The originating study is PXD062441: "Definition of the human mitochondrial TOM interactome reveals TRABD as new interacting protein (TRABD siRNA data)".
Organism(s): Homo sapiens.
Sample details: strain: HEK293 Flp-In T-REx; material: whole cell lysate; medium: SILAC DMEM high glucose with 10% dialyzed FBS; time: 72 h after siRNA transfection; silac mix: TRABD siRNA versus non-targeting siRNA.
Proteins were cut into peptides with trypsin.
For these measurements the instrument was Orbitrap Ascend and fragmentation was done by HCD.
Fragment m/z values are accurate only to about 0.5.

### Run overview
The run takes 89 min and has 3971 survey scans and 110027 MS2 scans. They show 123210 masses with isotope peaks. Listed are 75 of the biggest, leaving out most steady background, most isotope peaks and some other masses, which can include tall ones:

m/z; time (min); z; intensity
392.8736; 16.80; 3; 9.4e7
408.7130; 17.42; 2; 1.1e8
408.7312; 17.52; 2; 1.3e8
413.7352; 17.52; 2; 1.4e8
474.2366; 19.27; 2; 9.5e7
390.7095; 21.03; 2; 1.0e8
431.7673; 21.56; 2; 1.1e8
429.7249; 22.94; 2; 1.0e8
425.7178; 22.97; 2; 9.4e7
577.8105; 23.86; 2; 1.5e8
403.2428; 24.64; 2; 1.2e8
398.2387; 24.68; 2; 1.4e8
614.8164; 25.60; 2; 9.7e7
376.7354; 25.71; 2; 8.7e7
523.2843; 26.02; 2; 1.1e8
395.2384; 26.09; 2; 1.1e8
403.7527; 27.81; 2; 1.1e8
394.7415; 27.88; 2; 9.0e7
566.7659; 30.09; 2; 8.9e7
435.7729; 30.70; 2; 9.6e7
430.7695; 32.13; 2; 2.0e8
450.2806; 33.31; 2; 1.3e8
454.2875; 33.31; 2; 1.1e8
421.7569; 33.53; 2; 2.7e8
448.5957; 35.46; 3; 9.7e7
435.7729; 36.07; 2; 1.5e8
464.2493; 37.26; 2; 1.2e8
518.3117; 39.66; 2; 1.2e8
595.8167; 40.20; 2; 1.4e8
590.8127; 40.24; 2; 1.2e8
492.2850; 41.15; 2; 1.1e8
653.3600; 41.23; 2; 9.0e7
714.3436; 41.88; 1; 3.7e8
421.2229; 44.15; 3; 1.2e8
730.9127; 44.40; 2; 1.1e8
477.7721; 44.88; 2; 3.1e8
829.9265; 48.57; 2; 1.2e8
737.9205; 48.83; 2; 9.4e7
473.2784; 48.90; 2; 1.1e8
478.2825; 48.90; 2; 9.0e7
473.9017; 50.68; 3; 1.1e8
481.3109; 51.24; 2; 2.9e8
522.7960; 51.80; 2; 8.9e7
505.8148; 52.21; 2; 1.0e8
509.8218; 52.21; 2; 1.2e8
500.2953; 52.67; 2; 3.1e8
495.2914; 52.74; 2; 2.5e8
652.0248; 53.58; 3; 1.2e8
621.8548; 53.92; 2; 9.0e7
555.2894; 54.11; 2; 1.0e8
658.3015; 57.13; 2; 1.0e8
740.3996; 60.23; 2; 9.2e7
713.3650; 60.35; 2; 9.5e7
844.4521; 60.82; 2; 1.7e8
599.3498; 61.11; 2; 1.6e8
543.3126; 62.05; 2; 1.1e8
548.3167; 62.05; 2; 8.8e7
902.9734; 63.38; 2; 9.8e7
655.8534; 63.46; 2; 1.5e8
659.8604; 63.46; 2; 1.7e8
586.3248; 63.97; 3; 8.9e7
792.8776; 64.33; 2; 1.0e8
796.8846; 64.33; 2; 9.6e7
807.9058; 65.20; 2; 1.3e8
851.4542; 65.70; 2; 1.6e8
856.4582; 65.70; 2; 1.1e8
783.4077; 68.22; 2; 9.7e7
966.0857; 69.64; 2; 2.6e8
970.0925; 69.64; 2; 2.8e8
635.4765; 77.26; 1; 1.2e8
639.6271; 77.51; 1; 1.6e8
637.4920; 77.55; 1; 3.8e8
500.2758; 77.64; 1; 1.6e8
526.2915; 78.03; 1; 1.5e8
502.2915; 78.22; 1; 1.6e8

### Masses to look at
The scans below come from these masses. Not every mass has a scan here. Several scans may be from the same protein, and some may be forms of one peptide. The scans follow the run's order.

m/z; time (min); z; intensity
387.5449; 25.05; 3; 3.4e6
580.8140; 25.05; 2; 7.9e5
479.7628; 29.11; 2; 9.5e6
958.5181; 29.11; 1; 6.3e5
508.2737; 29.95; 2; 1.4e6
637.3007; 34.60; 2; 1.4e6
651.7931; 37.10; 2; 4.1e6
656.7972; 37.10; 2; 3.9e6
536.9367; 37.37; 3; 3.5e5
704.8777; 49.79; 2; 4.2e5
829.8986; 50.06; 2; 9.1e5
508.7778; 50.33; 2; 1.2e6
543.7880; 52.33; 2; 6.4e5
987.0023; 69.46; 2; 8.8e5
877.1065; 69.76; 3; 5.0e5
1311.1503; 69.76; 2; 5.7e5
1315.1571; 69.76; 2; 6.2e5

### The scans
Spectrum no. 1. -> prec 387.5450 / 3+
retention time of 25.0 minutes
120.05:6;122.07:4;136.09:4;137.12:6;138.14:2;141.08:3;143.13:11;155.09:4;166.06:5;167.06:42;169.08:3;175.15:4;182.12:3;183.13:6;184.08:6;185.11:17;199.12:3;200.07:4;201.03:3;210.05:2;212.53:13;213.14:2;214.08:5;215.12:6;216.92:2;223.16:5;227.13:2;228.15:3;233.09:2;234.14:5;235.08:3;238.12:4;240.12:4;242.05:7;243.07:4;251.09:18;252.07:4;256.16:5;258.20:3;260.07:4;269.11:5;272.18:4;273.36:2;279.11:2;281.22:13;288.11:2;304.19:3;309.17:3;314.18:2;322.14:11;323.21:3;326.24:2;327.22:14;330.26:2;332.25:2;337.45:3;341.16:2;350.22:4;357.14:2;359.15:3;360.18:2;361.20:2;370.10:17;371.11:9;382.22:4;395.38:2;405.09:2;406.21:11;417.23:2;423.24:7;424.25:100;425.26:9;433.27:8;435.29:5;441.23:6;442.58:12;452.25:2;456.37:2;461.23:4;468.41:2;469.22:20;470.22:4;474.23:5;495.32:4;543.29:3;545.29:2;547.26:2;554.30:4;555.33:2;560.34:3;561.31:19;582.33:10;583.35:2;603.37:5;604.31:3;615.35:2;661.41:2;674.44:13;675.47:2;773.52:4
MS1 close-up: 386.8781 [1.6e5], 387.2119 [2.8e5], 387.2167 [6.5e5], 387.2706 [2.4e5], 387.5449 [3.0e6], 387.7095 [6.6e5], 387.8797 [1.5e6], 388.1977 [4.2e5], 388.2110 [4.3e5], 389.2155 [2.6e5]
Fragment matches: 185.11 y1+, 256.16 y2+, 327.22 y3+, 424.25 y4+, 561.31 y5+, 281.22 y5++, 674.44 y6+, 773.52 y7+, 260.07 b2+, 167.06 y1-H2O+, 406.21 y4-H2O+, 242.05 b2-H2O+, 370.10 b3-H2O+, 469.22 b4-H2O+, 582.33 b5-H2O+, 425.26 y4+ M+1, 583.35 b5-H2O+ M+1, 675.47 y6+ M+1
Top hit: QMQVLHPAAR(+10)
How sure: 99%

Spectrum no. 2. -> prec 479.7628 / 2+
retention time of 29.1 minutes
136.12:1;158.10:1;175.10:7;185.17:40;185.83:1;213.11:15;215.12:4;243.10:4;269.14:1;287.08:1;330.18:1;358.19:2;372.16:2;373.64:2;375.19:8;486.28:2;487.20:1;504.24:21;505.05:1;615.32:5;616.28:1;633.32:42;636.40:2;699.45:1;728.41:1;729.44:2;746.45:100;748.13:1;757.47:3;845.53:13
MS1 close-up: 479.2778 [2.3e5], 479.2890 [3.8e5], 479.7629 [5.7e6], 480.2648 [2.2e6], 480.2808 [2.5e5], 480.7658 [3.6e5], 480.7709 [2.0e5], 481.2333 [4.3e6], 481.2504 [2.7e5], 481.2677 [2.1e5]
Fragment matches: 175.10 y1+, 375.19 y3+, 504.24 y4+, 633.32 y5+, 746.45 y6+, 373.64 y6++, 845.53 y7+, 213.11 b2+, 486.28 y4-H2O+, 615.32 y5-H2O+, 185.17 a2+, 505.05 y4+ M+1
Top hit: LVIEEAER
How sure: 99%

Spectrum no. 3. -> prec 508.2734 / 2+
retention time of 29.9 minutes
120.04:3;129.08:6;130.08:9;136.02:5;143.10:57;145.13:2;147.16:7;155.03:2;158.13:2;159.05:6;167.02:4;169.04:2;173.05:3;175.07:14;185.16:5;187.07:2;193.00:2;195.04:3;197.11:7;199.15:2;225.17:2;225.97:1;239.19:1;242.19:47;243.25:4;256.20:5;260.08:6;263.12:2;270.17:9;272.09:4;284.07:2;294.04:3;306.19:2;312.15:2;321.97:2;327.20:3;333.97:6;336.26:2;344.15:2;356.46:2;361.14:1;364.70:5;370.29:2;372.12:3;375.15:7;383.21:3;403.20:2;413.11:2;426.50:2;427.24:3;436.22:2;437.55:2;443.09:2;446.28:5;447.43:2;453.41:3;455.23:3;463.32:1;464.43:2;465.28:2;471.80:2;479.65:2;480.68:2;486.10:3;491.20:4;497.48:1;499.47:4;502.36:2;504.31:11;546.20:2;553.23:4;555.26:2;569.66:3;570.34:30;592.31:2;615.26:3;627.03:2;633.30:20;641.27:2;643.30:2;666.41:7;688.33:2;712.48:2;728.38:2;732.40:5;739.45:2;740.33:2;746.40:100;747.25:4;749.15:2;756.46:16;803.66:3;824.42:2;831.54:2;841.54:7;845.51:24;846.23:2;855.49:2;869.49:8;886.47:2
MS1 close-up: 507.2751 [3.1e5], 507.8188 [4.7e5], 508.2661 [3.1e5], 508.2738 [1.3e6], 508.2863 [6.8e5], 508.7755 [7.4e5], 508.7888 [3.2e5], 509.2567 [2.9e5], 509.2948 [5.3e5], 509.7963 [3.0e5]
Compared with scan 2, the neutral mass is about 57.02 Da heavier. The peaks in common include that scan's y1+, y3+, y4+, y5+, y6+ and y7+. Shifted by that mass: that scan's b2+ to 270.17.
Fragment matches: 175.07 y1+, 375.15 y3+, 504.31 y4+, 633.30 y5+, 746.40 y6+, 845.51 y7+, 270.17 b2+, 383.21 b3+, 712.48 b6+, 841.54 b7+, 158.13 y1-NH3+, 615.26 y5-H2O+, 728.38 y6-H2O+, 143.10 a1+, 242.19 a2+, 747.25 y6+ M+1
Top hit: (cam)-LVIEEAER
How sure: 85%

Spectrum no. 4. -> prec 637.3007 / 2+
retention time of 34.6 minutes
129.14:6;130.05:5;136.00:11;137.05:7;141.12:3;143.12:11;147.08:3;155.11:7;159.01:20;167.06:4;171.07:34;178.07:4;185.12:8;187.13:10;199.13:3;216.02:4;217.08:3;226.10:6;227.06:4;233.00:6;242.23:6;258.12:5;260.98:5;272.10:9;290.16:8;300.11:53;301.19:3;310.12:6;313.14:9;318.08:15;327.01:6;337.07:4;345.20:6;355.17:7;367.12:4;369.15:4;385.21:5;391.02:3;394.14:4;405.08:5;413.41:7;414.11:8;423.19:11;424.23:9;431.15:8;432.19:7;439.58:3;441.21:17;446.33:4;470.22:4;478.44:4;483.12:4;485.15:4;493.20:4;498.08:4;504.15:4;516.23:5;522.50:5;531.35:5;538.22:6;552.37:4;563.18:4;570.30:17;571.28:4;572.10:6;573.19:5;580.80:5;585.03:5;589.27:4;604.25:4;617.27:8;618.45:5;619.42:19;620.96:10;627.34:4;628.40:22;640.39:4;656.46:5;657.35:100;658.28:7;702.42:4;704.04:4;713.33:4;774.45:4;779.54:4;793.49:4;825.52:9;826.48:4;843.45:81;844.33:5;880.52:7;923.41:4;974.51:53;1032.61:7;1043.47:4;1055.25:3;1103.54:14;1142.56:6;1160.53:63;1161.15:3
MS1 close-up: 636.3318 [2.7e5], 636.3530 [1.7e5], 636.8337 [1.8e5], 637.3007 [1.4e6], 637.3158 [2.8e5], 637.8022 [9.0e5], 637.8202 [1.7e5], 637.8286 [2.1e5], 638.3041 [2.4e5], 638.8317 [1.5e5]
Fragment matches: 155.11 y1+, 226.10 y2+, 313.14 y3+, 441.21 y4+, 570.30 y5+, 657.35 y6+, 843.45 y7+, 974.51 y8+, 1103.54 y9+, 1160.53 y10+, 171.07 b2+, 300.11 b3+, 431.15 b4+, 617.27 b5+, 423.19 y4-H2O+, 1142.56 y10-H2O+, 143.12 a2+, 272.10 a3+, 589.27 a5+, 628.40 precursor-H2O++, 159.01 Imm-W, 571.28 y5+ M+1, 658.28 y6+ M+1, 844.33 y7+ M+1
Top hit: LGEMWSEQSAK(+8)
How sure: 99%

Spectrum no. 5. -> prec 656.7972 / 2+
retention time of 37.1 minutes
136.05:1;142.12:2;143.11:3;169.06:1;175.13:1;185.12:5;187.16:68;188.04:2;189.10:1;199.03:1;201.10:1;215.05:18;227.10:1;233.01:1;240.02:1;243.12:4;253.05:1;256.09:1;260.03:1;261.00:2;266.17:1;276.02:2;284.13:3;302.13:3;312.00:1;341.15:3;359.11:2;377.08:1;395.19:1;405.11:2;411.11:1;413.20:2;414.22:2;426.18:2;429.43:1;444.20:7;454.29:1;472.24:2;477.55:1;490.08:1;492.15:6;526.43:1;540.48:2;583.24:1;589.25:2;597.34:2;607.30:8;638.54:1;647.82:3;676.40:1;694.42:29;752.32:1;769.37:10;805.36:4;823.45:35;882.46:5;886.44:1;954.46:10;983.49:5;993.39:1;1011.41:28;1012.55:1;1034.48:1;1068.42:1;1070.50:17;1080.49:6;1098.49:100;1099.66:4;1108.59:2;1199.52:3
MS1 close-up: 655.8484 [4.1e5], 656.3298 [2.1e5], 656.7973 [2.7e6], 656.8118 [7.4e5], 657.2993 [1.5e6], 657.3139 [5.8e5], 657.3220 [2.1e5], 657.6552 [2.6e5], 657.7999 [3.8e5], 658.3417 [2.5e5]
Fragment matches: 185.12 y1+, 444.20 y3+, 607.30 y4+, 694.42 y5+, 823.45 y6+, 954.46 y7+, 1011.41 y8+, 1098.49 y9+, 215.05 b2+, 302.13 b3+, 359.11 b4+, 426.18 y3-H2O+, 805.36 y6-H2O+, 1080.49 y9-H2O+, 341.15 b4-H2O+, 187.16 a2+, 647.82 precursor-H2O++, 1012.55 y8+ M+1, 1099.66 y9+ M+1
Top hit: TLSGMESYC(cam)VR(+10)
How sure: 99%

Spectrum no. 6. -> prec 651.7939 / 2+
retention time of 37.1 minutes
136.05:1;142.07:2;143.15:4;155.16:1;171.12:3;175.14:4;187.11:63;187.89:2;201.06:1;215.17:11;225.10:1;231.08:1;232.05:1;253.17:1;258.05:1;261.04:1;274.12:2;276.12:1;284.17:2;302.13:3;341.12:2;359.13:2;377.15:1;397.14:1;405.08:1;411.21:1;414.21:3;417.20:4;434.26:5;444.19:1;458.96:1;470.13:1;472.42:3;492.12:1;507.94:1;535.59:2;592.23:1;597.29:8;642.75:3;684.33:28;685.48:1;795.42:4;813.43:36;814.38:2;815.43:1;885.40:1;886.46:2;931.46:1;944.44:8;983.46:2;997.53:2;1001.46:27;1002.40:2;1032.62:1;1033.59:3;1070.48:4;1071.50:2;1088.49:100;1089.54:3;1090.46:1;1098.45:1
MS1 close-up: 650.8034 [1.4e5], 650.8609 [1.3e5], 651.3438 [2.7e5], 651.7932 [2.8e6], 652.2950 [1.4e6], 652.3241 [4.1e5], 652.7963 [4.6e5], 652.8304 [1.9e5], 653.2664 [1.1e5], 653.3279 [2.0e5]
Compared with scan 5, this peptide measures about 10.01 Da lighter. Shared peaks include scan 5's b2+ and b3+. Shifted by that mass: scan 5's y1+ to 175.14, y3+ to 434.26, y4+ to 597.29, y5+ to 684.33, y6+ to 813.43.
Fragment matches: 175.14 y1+, 434.26 y3+, 597.29 y4+, 684.33 y5+, 813.43 y6+, 944.44 y7+, 1001.46 y8+, 1088.49 y9+, 215.17 b2+, 302.13 b3+, 417.20 y3-NH3+, 795.42 y6-H2O+, 1070.48 y9-H2O+, 341.12 b4-H2O+, 187.11 a2+, 642.75 precursor-H2O++, 685.48 y5+ M+1, 814.38 y6+ M+1, 1002.40 y8+ M+1, 1089.54 y9+ M+1
Top hit: TLSGMESYC(cam)VR
How sure: 99%

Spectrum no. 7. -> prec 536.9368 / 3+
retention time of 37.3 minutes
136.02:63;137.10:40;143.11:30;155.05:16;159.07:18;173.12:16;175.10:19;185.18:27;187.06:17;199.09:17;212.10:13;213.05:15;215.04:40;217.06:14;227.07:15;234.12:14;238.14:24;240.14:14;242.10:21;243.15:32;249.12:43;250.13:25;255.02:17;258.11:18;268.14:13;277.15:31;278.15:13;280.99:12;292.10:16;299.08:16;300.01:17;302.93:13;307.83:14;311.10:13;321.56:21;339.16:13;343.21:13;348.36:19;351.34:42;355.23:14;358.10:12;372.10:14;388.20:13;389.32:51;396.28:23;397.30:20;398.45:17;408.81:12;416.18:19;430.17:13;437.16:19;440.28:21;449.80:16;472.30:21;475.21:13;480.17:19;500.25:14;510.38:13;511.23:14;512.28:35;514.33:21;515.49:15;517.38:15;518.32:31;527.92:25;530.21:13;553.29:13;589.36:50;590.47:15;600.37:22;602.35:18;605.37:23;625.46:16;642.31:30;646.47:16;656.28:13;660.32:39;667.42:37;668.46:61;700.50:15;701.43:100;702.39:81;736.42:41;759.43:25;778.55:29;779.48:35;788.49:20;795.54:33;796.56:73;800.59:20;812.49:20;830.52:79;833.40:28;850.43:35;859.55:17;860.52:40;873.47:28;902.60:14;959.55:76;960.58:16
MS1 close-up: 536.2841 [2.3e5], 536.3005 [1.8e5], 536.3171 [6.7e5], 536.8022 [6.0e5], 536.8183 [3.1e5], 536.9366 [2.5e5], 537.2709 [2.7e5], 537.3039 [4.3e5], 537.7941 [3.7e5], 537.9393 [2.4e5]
Fragment matches: 242.10 y2+, 389.32 y3+, 518.32 y4+, 589.36 y5+, 736.42 y6+, 850.43 y7+, 475.21 y8++, 668.46 y12++, 660.32 b6+, 759.43 b7+, 873.47 b8+, 437.16 b8++, 500.25 y4-H2O+, 642.31 b6-H2O+, 590.47 y5+ M+1
Top hit: K(+8)HPDSSVNFAEFSK(+8)
How sure: 99%

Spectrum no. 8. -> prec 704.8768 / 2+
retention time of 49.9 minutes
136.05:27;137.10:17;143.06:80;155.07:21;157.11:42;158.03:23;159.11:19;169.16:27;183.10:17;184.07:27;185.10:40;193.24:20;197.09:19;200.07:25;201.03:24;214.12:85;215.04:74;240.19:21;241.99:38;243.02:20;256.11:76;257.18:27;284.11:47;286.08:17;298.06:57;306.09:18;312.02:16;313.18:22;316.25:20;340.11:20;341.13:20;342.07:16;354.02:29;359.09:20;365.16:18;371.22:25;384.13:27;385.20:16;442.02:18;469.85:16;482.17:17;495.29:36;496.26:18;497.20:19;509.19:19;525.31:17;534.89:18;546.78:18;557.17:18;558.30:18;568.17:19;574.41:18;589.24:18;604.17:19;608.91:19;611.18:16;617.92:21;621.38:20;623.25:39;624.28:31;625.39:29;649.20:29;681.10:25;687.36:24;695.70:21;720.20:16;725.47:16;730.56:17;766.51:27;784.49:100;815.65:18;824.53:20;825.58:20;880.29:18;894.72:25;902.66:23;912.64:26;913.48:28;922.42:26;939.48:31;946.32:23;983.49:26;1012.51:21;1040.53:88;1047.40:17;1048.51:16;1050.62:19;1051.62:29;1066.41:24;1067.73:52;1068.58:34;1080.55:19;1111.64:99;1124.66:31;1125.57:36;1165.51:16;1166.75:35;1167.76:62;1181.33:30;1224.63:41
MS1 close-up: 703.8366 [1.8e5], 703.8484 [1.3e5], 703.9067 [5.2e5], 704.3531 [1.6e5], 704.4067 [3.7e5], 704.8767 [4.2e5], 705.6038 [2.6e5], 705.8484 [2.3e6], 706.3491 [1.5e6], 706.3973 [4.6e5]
Fragment matches: 316.25 y2+, 687.36 y5+, 784.49 y6+, 983.49 y8+, 1040.53 y9+, 1111.64 y10+, 1224.63 y11+, 157.11 a2+, 185.10 y1+ or b2+
Top hit: AILAGAQPIEEMR(+10)
How sure: 99%

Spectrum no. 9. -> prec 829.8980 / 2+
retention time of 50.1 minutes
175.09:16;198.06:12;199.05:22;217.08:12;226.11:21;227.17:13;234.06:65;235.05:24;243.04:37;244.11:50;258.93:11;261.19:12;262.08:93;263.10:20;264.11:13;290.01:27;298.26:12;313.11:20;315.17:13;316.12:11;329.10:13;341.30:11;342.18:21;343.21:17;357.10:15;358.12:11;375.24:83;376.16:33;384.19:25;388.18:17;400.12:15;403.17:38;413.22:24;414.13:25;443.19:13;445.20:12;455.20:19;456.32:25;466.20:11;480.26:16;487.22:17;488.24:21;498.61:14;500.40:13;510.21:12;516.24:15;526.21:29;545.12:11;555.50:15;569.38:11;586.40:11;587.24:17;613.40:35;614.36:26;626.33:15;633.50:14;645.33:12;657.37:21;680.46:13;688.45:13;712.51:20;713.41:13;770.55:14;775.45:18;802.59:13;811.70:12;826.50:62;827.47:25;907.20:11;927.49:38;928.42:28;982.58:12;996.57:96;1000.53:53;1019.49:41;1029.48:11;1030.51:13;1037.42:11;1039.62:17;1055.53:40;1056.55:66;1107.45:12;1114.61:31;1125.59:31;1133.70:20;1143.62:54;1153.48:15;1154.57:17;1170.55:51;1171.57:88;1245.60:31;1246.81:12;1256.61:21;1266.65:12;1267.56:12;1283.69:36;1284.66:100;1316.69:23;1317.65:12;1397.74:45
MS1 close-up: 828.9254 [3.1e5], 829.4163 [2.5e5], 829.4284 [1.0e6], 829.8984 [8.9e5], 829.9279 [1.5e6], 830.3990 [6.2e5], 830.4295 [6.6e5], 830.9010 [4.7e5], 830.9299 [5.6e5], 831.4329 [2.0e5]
Fragment matches: 175.09 y1+, 329.10 y3+, 400.12 y4+, 487.22 y5+, 586.40 y6+, 657.37 y7+, 770.55 y8+, 996.57 y10+, 1125.59 y11+, 258.93 b2+, 569.38 y6-NH3+, 388.18 b3-H2O+, 445.20 b4-H2O+, 516.24 b5-H2O+, 645.33 b6-H2O+, 1055.53 b10-H2O+, 1154.57 b11-H2O+
Top hit: EEFGAEPELAVSAPGR
How sure: 80%
Could also be: C(cam)ELLSDDSLAVSSPR(+10), probability 10%

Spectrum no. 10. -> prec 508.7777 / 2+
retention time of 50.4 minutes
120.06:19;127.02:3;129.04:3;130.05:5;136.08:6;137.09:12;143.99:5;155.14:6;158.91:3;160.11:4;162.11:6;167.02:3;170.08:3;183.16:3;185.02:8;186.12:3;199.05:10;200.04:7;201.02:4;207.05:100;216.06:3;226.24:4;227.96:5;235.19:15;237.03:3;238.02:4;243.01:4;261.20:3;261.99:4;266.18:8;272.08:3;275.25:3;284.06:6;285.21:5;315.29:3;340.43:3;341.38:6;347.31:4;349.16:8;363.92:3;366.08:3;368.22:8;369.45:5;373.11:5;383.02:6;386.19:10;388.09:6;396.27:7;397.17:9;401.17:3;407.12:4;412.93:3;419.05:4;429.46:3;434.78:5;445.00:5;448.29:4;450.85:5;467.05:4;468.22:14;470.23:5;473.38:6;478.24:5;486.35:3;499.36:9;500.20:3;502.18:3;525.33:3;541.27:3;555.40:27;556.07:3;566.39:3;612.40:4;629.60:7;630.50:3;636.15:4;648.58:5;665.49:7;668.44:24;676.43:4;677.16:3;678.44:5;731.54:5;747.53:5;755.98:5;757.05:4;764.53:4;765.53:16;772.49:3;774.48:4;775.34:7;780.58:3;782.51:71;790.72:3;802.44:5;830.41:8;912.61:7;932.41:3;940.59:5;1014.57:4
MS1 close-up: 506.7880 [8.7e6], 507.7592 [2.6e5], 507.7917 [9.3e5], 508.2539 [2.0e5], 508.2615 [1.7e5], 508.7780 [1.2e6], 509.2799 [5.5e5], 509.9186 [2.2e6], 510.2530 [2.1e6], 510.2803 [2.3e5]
Fragment matches: 155.14 y1+, 397.17 y3+, 468.22 y4+, 555.40 y5+, 668.44 y6+, 782.51 y7+, 235.19 b2+, 349.16 b3+, 137.09 y1-H2O+, 266.18 y2-H2O+, 765.53 y7-NH3+, 207.05 a2+, 120.06 Imm-F
Top hit: SFNLSALEK(+8)
How sure: 99%

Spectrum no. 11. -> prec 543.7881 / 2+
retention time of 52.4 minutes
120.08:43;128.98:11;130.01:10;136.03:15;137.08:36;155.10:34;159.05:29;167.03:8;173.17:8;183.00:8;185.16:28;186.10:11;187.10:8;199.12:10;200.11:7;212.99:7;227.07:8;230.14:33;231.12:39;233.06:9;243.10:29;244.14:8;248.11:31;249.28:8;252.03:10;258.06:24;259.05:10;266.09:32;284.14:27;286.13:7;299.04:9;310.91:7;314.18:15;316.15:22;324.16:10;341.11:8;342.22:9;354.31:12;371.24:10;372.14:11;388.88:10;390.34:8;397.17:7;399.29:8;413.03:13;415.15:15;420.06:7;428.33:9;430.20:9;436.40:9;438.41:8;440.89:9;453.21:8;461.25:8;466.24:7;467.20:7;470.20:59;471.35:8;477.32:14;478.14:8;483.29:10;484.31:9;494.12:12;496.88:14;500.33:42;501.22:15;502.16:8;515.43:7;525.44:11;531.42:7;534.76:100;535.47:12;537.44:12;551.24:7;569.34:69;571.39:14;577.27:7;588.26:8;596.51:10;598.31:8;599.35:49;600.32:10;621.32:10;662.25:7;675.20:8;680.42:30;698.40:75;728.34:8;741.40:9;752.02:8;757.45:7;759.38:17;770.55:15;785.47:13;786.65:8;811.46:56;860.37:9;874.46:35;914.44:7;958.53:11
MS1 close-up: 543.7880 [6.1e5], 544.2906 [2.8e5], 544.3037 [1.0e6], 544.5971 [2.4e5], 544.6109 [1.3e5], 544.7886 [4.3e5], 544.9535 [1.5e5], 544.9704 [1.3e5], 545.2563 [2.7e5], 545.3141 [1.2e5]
Fragment matches: 155.10 y1+, 284.14 y2+, 470.20 y3+, 569.34 y4+, 698.40 y5+, 811.46 y6+, 958.53 y7+, 137.08 y1-H2O+, 453.21 y3-NH3+, 551.24 y4-H2O+, 258.06 b2-H2O+, 371.24 b3-H2O+, 372.14 b3-NH3+, 599.35 b5-H2O+, 785.47 b6-H2O+, 914.44 b7-H2O+, 248.11 a2+, 534.76 precursor-H2O++, 120.08 Imm-F, 159.05 Imm-W, 471.35 y3+ M+1, 786.65 b6-H2O+ M+1
Top hit: QFLEVWEK(+8)
How sure: 99%

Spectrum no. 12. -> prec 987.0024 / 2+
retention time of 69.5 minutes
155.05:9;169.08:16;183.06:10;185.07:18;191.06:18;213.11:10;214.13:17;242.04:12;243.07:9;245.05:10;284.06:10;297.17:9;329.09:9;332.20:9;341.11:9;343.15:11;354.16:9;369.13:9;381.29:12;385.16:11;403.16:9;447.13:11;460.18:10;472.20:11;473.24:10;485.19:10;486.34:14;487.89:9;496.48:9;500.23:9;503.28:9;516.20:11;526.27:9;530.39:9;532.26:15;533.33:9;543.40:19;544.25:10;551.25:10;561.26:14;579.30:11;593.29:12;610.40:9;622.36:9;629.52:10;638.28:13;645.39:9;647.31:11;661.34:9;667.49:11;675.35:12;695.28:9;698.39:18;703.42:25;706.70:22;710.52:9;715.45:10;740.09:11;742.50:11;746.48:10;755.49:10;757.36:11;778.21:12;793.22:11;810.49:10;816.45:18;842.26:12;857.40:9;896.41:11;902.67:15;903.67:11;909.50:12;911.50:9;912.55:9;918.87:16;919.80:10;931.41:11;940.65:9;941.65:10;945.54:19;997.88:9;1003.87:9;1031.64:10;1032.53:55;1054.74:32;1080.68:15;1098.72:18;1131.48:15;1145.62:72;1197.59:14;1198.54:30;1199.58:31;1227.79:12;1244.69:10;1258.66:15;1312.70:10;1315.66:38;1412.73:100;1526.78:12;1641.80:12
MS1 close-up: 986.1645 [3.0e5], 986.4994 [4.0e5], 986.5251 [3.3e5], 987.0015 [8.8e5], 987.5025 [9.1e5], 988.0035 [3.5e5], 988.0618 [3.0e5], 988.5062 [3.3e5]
Fragment matches: 185.07 y1+, 385.16 y3+, 486.34 y4+, 543.40 y5+, 703.42 y6+, 816.45 y7+, 945.54 y8+, 1032.53 y9+, 1145.62 y10+, 1258.66 y11+, 1315.66 y12+, 1412.73 y13+, 1526.78 y14+, 1641.80 y15+, 332.20 b3+, 447.13 b4+, 561.26 b5+, 715.45 b7+, 941.65 b9+, 526.27 y5-NH3+, 698.39 b7-NH3+, 810.49 b8-H2O+, 191.06 a2+
Top hit: AFLDNPGILSELC(cam)GTLSR(+10)
How sure: 99%

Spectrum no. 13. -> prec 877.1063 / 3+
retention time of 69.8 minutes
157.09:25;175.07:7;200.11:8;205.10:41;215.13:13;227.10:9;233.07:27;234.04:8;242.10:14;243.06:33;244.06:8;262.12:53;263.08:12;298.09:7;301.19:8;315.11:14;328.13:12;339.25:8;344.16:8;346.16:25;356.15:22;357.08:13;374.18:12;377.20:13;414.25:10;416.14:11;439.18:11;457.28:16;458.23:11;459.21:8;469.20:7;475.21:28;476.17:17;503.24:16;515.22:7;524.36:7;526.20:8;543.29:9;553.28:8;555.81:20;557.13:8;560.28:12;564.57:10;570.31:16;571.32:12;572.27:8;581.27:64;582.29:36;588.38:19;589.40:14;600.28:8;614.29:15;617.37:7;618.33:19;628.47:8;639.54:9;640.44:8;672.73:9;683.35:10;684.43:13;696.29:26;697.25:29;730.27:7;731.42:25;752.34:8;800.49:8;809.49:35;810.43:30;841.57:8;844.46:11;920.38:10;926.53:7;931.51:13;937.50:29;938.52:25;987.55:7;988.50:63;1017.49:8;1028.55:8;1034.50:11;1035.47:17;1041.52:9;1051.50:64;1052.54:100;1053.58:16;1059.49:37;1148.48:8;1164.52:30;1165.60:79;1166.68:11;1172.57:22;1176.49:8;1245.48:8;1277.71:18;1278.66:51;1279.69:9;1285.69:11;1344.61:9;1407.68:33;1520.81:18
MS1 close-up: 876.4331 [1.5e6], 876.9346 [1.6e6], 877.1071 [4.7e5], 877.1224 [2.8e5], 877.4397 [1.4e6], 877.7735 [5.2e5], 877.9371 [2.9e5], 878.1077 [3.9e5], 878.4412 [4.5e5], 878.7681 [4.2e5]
Fragment matches: 416.14 y3+, 503.24 y4+, 618.33 y5+, 731.42 y6+, 844.46 y7+, 931.51 y8+, 988.50 y9+, 1172.57 y11+, 1285.69 y12+, 200.11 b2+, 315.11 b3+, 557.13 b5+, 628.47 b6+, 800.49 b8+, 1245.48 b13+, 1344.61 b14+, 672.73 b14++, 298.09 b3-NH3+, 614.29 b13-H2O++, 1041.52 y10-H2O+ or b11-H2O+, 1059.49 y10+ or b11+
Top hit: AQDIEAGDGTTSVVIIAGSLLDSC(cam)TK(+8)
How sure: 99%

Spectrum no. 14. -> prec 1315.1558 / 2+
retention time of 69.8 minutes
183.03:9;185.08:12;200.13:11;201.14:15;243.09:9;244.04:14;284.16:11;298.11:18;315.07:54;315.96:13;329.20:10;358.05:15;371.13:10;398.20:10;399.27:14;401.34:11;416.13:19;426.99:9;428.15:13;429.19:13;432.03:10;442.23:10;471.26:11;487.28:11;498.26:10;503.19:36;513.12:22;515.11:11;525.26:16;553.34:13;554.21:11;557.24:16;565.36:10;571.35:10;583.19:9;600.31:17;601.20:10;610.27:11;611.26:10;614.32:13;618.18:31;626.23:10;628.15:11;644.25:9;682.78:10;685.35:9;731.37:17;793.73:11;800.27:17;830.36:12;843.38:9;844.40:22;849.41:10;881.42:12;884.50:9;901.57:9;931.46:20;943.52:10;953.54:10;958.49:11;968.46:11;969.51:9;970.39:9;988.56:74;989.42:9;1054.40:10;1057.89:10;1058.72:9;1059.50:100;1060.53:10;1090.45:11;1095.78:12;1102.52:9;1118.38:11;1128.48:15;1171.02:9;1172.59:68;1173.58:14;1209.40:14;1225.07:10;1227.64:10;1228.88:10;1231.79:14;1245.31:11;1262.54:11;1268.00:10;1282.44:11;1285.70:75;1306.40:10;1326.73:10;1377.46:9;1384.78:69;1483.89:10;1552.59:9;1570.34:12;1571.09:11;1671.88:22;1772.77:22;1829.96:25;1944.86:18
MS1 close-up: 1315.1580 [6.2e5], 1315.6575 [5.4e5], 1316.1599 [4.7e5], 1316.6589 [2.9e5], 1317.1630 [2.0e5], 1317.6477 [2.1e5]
Same neutral mass as scan 13, at another charge and at about the same time. Shared peaks include scan 13's y4+, y5+, y6+, y7+, y8+, y9+, y11+ and y12+.
Fragment matches: 416.13 y3+, 503.19 y4+, 618.18 y5+, 731.37 y6+, 844.40 y7+, 931.46 y8+, 988.56 y9+, 1059.50 y10+, 1172.59 y11+, 1285.70 y12+, 1384.78 y13+, 1483.89 y14+, 1671.88 y16+, 1829.96 y18+, 1944.86 y19+, 200.13 b2+, 315.07 b3+, 428.15 b4+, 557.24 b5+, 628.15 b6+, 685.35 b7+, 800.27 b8+, 958.49 b10+, 398.20 y3-H2O+, 183.03 b2-NH3+, 298.11 b3-NH3+, 610.27 b6-H2O+, 1128.48 b12-H2O+, 600.31 a6+, 1118.38 a12+, 1306.40 precursor-H2O++, 989.42 y9+ M+1, 1060.53 y10+ M+1, 1173.58 y11+ M+1
Top hit: AQDIEAGDGTTSVVIIAGSLLDSC(cam)TK(+8)
How sure: 99%

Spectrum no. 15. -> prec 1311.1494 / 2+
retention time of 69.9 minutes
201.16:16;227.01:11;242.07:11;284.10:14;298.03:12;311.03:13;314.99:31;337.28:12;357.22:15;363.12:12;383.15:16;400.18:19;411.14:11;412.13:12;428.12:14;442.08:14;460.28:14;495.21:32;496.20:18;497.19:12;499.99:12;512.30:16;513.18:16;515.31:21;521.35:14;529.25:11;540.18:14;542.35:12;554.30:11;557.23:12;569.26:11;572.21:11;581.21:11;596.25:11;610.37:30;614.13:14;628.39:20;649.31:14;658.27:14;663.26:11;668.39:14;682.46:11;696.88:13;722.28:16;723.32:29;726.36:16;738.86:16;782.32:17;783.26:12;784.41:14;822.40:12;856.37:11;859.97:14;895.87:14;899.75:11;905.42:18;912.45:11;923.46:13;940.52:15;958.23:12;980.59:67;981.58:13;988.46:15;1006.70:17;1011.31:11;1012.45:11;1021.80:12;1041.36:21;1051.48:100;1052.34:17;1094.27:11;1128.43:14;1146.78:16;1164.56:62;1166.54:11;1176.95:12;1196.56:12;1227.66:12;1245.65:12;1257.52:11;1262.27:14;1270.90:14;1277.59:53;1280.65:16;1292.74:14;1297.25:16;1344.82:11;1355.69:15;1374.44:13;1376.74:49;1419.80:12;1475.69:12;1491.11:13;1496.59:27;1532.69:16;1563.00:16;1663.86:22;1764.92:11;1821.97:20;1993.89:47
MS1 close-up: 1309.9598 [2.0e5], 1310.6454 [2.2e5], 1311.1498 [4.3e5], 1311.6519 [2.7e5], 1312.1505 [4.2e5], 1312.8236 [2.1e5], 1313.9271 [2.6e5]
Relative to scan 14, this peptide measures about 8.01 Da lighter. Recurring here: that scan's b3+, b4+, b5+ and b6+. Moved by the same mass: scan 14's y4+ to 495.21, y6+ to 723.32, y8+ to 923.46, y9+ to 980.59, y10+ to 1051.48.
Fragment matches: 495.21 y4+, 723.32 y6+, 923.46 y8+, 980.59 y9+, 1051.48 y10+, 1164.56 y11+, 1277.59 y12+, 1376.74 y13+, 1475.69 y14+, 1663.86 y16+, 1764.92 y17+, 1821.97 y18+, 1993.89 y20+, 314.99 b3+, 428.12 b4+, 557.23 b5+, 628.39 b6+, 1245.65 b13+, 905.42 y8-H2O+, 298.03 b3-NH3+, 411.14 b4-NH3+, 540.18 b5-NH3+, 782.32 b8-H2O+, 1041.36 b11-H2O+, 1128.43 b12-H2O+, 400.18 a4+, 529.25 a5+, 610.37 y5+ or b6-H2O+, 981.58 y9+ M+1, 1052.34 y10+ M+1
Top hit: AQDIEAGDGTTSVVIIAGSLLDSC(cam)TK
How sure: 99%

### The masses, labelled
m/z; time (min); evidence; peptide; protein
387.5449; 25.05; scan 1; QMQVLHPAAR(+10); CCT4
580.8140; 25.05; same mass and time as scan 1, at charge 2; QMQVLHPAAR(+10); CCT4
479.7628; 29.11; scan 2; LVIEEAER; CCT4
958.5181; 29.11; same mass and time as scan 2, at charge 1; LVIEEAER; CCT4
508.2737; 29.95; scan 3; (cam)-LVIEEAER; CCT4
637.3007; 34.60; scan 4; LGEMWSEQSAK(+8); HMGB2
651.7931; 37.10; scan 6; TLSGMESYC(cam)VR; CCT4
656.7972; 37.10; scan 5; TLSGMESYC(cam)VR(+10); CCT4
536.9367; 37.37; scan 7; K(+8)HPDSSVNFAEFSK(+8); HMGB2
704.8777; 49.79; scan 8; AILAGAQPIEEMR(+10); CKAP2
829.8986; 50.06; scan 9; EEFGAEPELAVSAPGR (uncertain); -
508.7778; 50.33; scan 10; SFNLSALEK(+8); APEH
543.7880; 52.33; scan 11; QFLEVWEK(+8); APEH
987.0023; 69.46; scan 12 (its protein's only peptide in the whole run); AFLDNPGILSELC(cam)GTLSR(+10); ARMC6 (rests on one peptide)
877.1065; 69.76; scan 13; AQDIEAGDGTTSVVIIAGSLLDSC(cam)TK(+8); CCT4
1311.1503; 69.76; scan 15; AQDIEAGDGTTSVVIIAGSLLDSC(cam)TK; CCT4
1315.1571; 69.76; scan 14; AQDIEAGDGTTSVVIIAGSLLDSC(cam)TK(+8); CCT4

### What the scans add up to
- Scans 1, 2, 3, 5, 6, 13, 14 and 15: 4 peptides of T-complex protein 1 subunit delta (CCT4, P50991). These scans cover residues 80-89, 97-122, 396-403 and 442-452 of its 539 residues.
- Scans 4 and 7: 2 peptides of High mobility group protein B2 (HMGB2, P26583). These scans cover residues 30-43 and 129-139 of its 209 residues.
- Scans 10 and 11: 2 peptides of Acylamino-acid-releasing enzyme (APEH, P13798). These scans cover residues 119-126 and 132-140 of its 732 residues.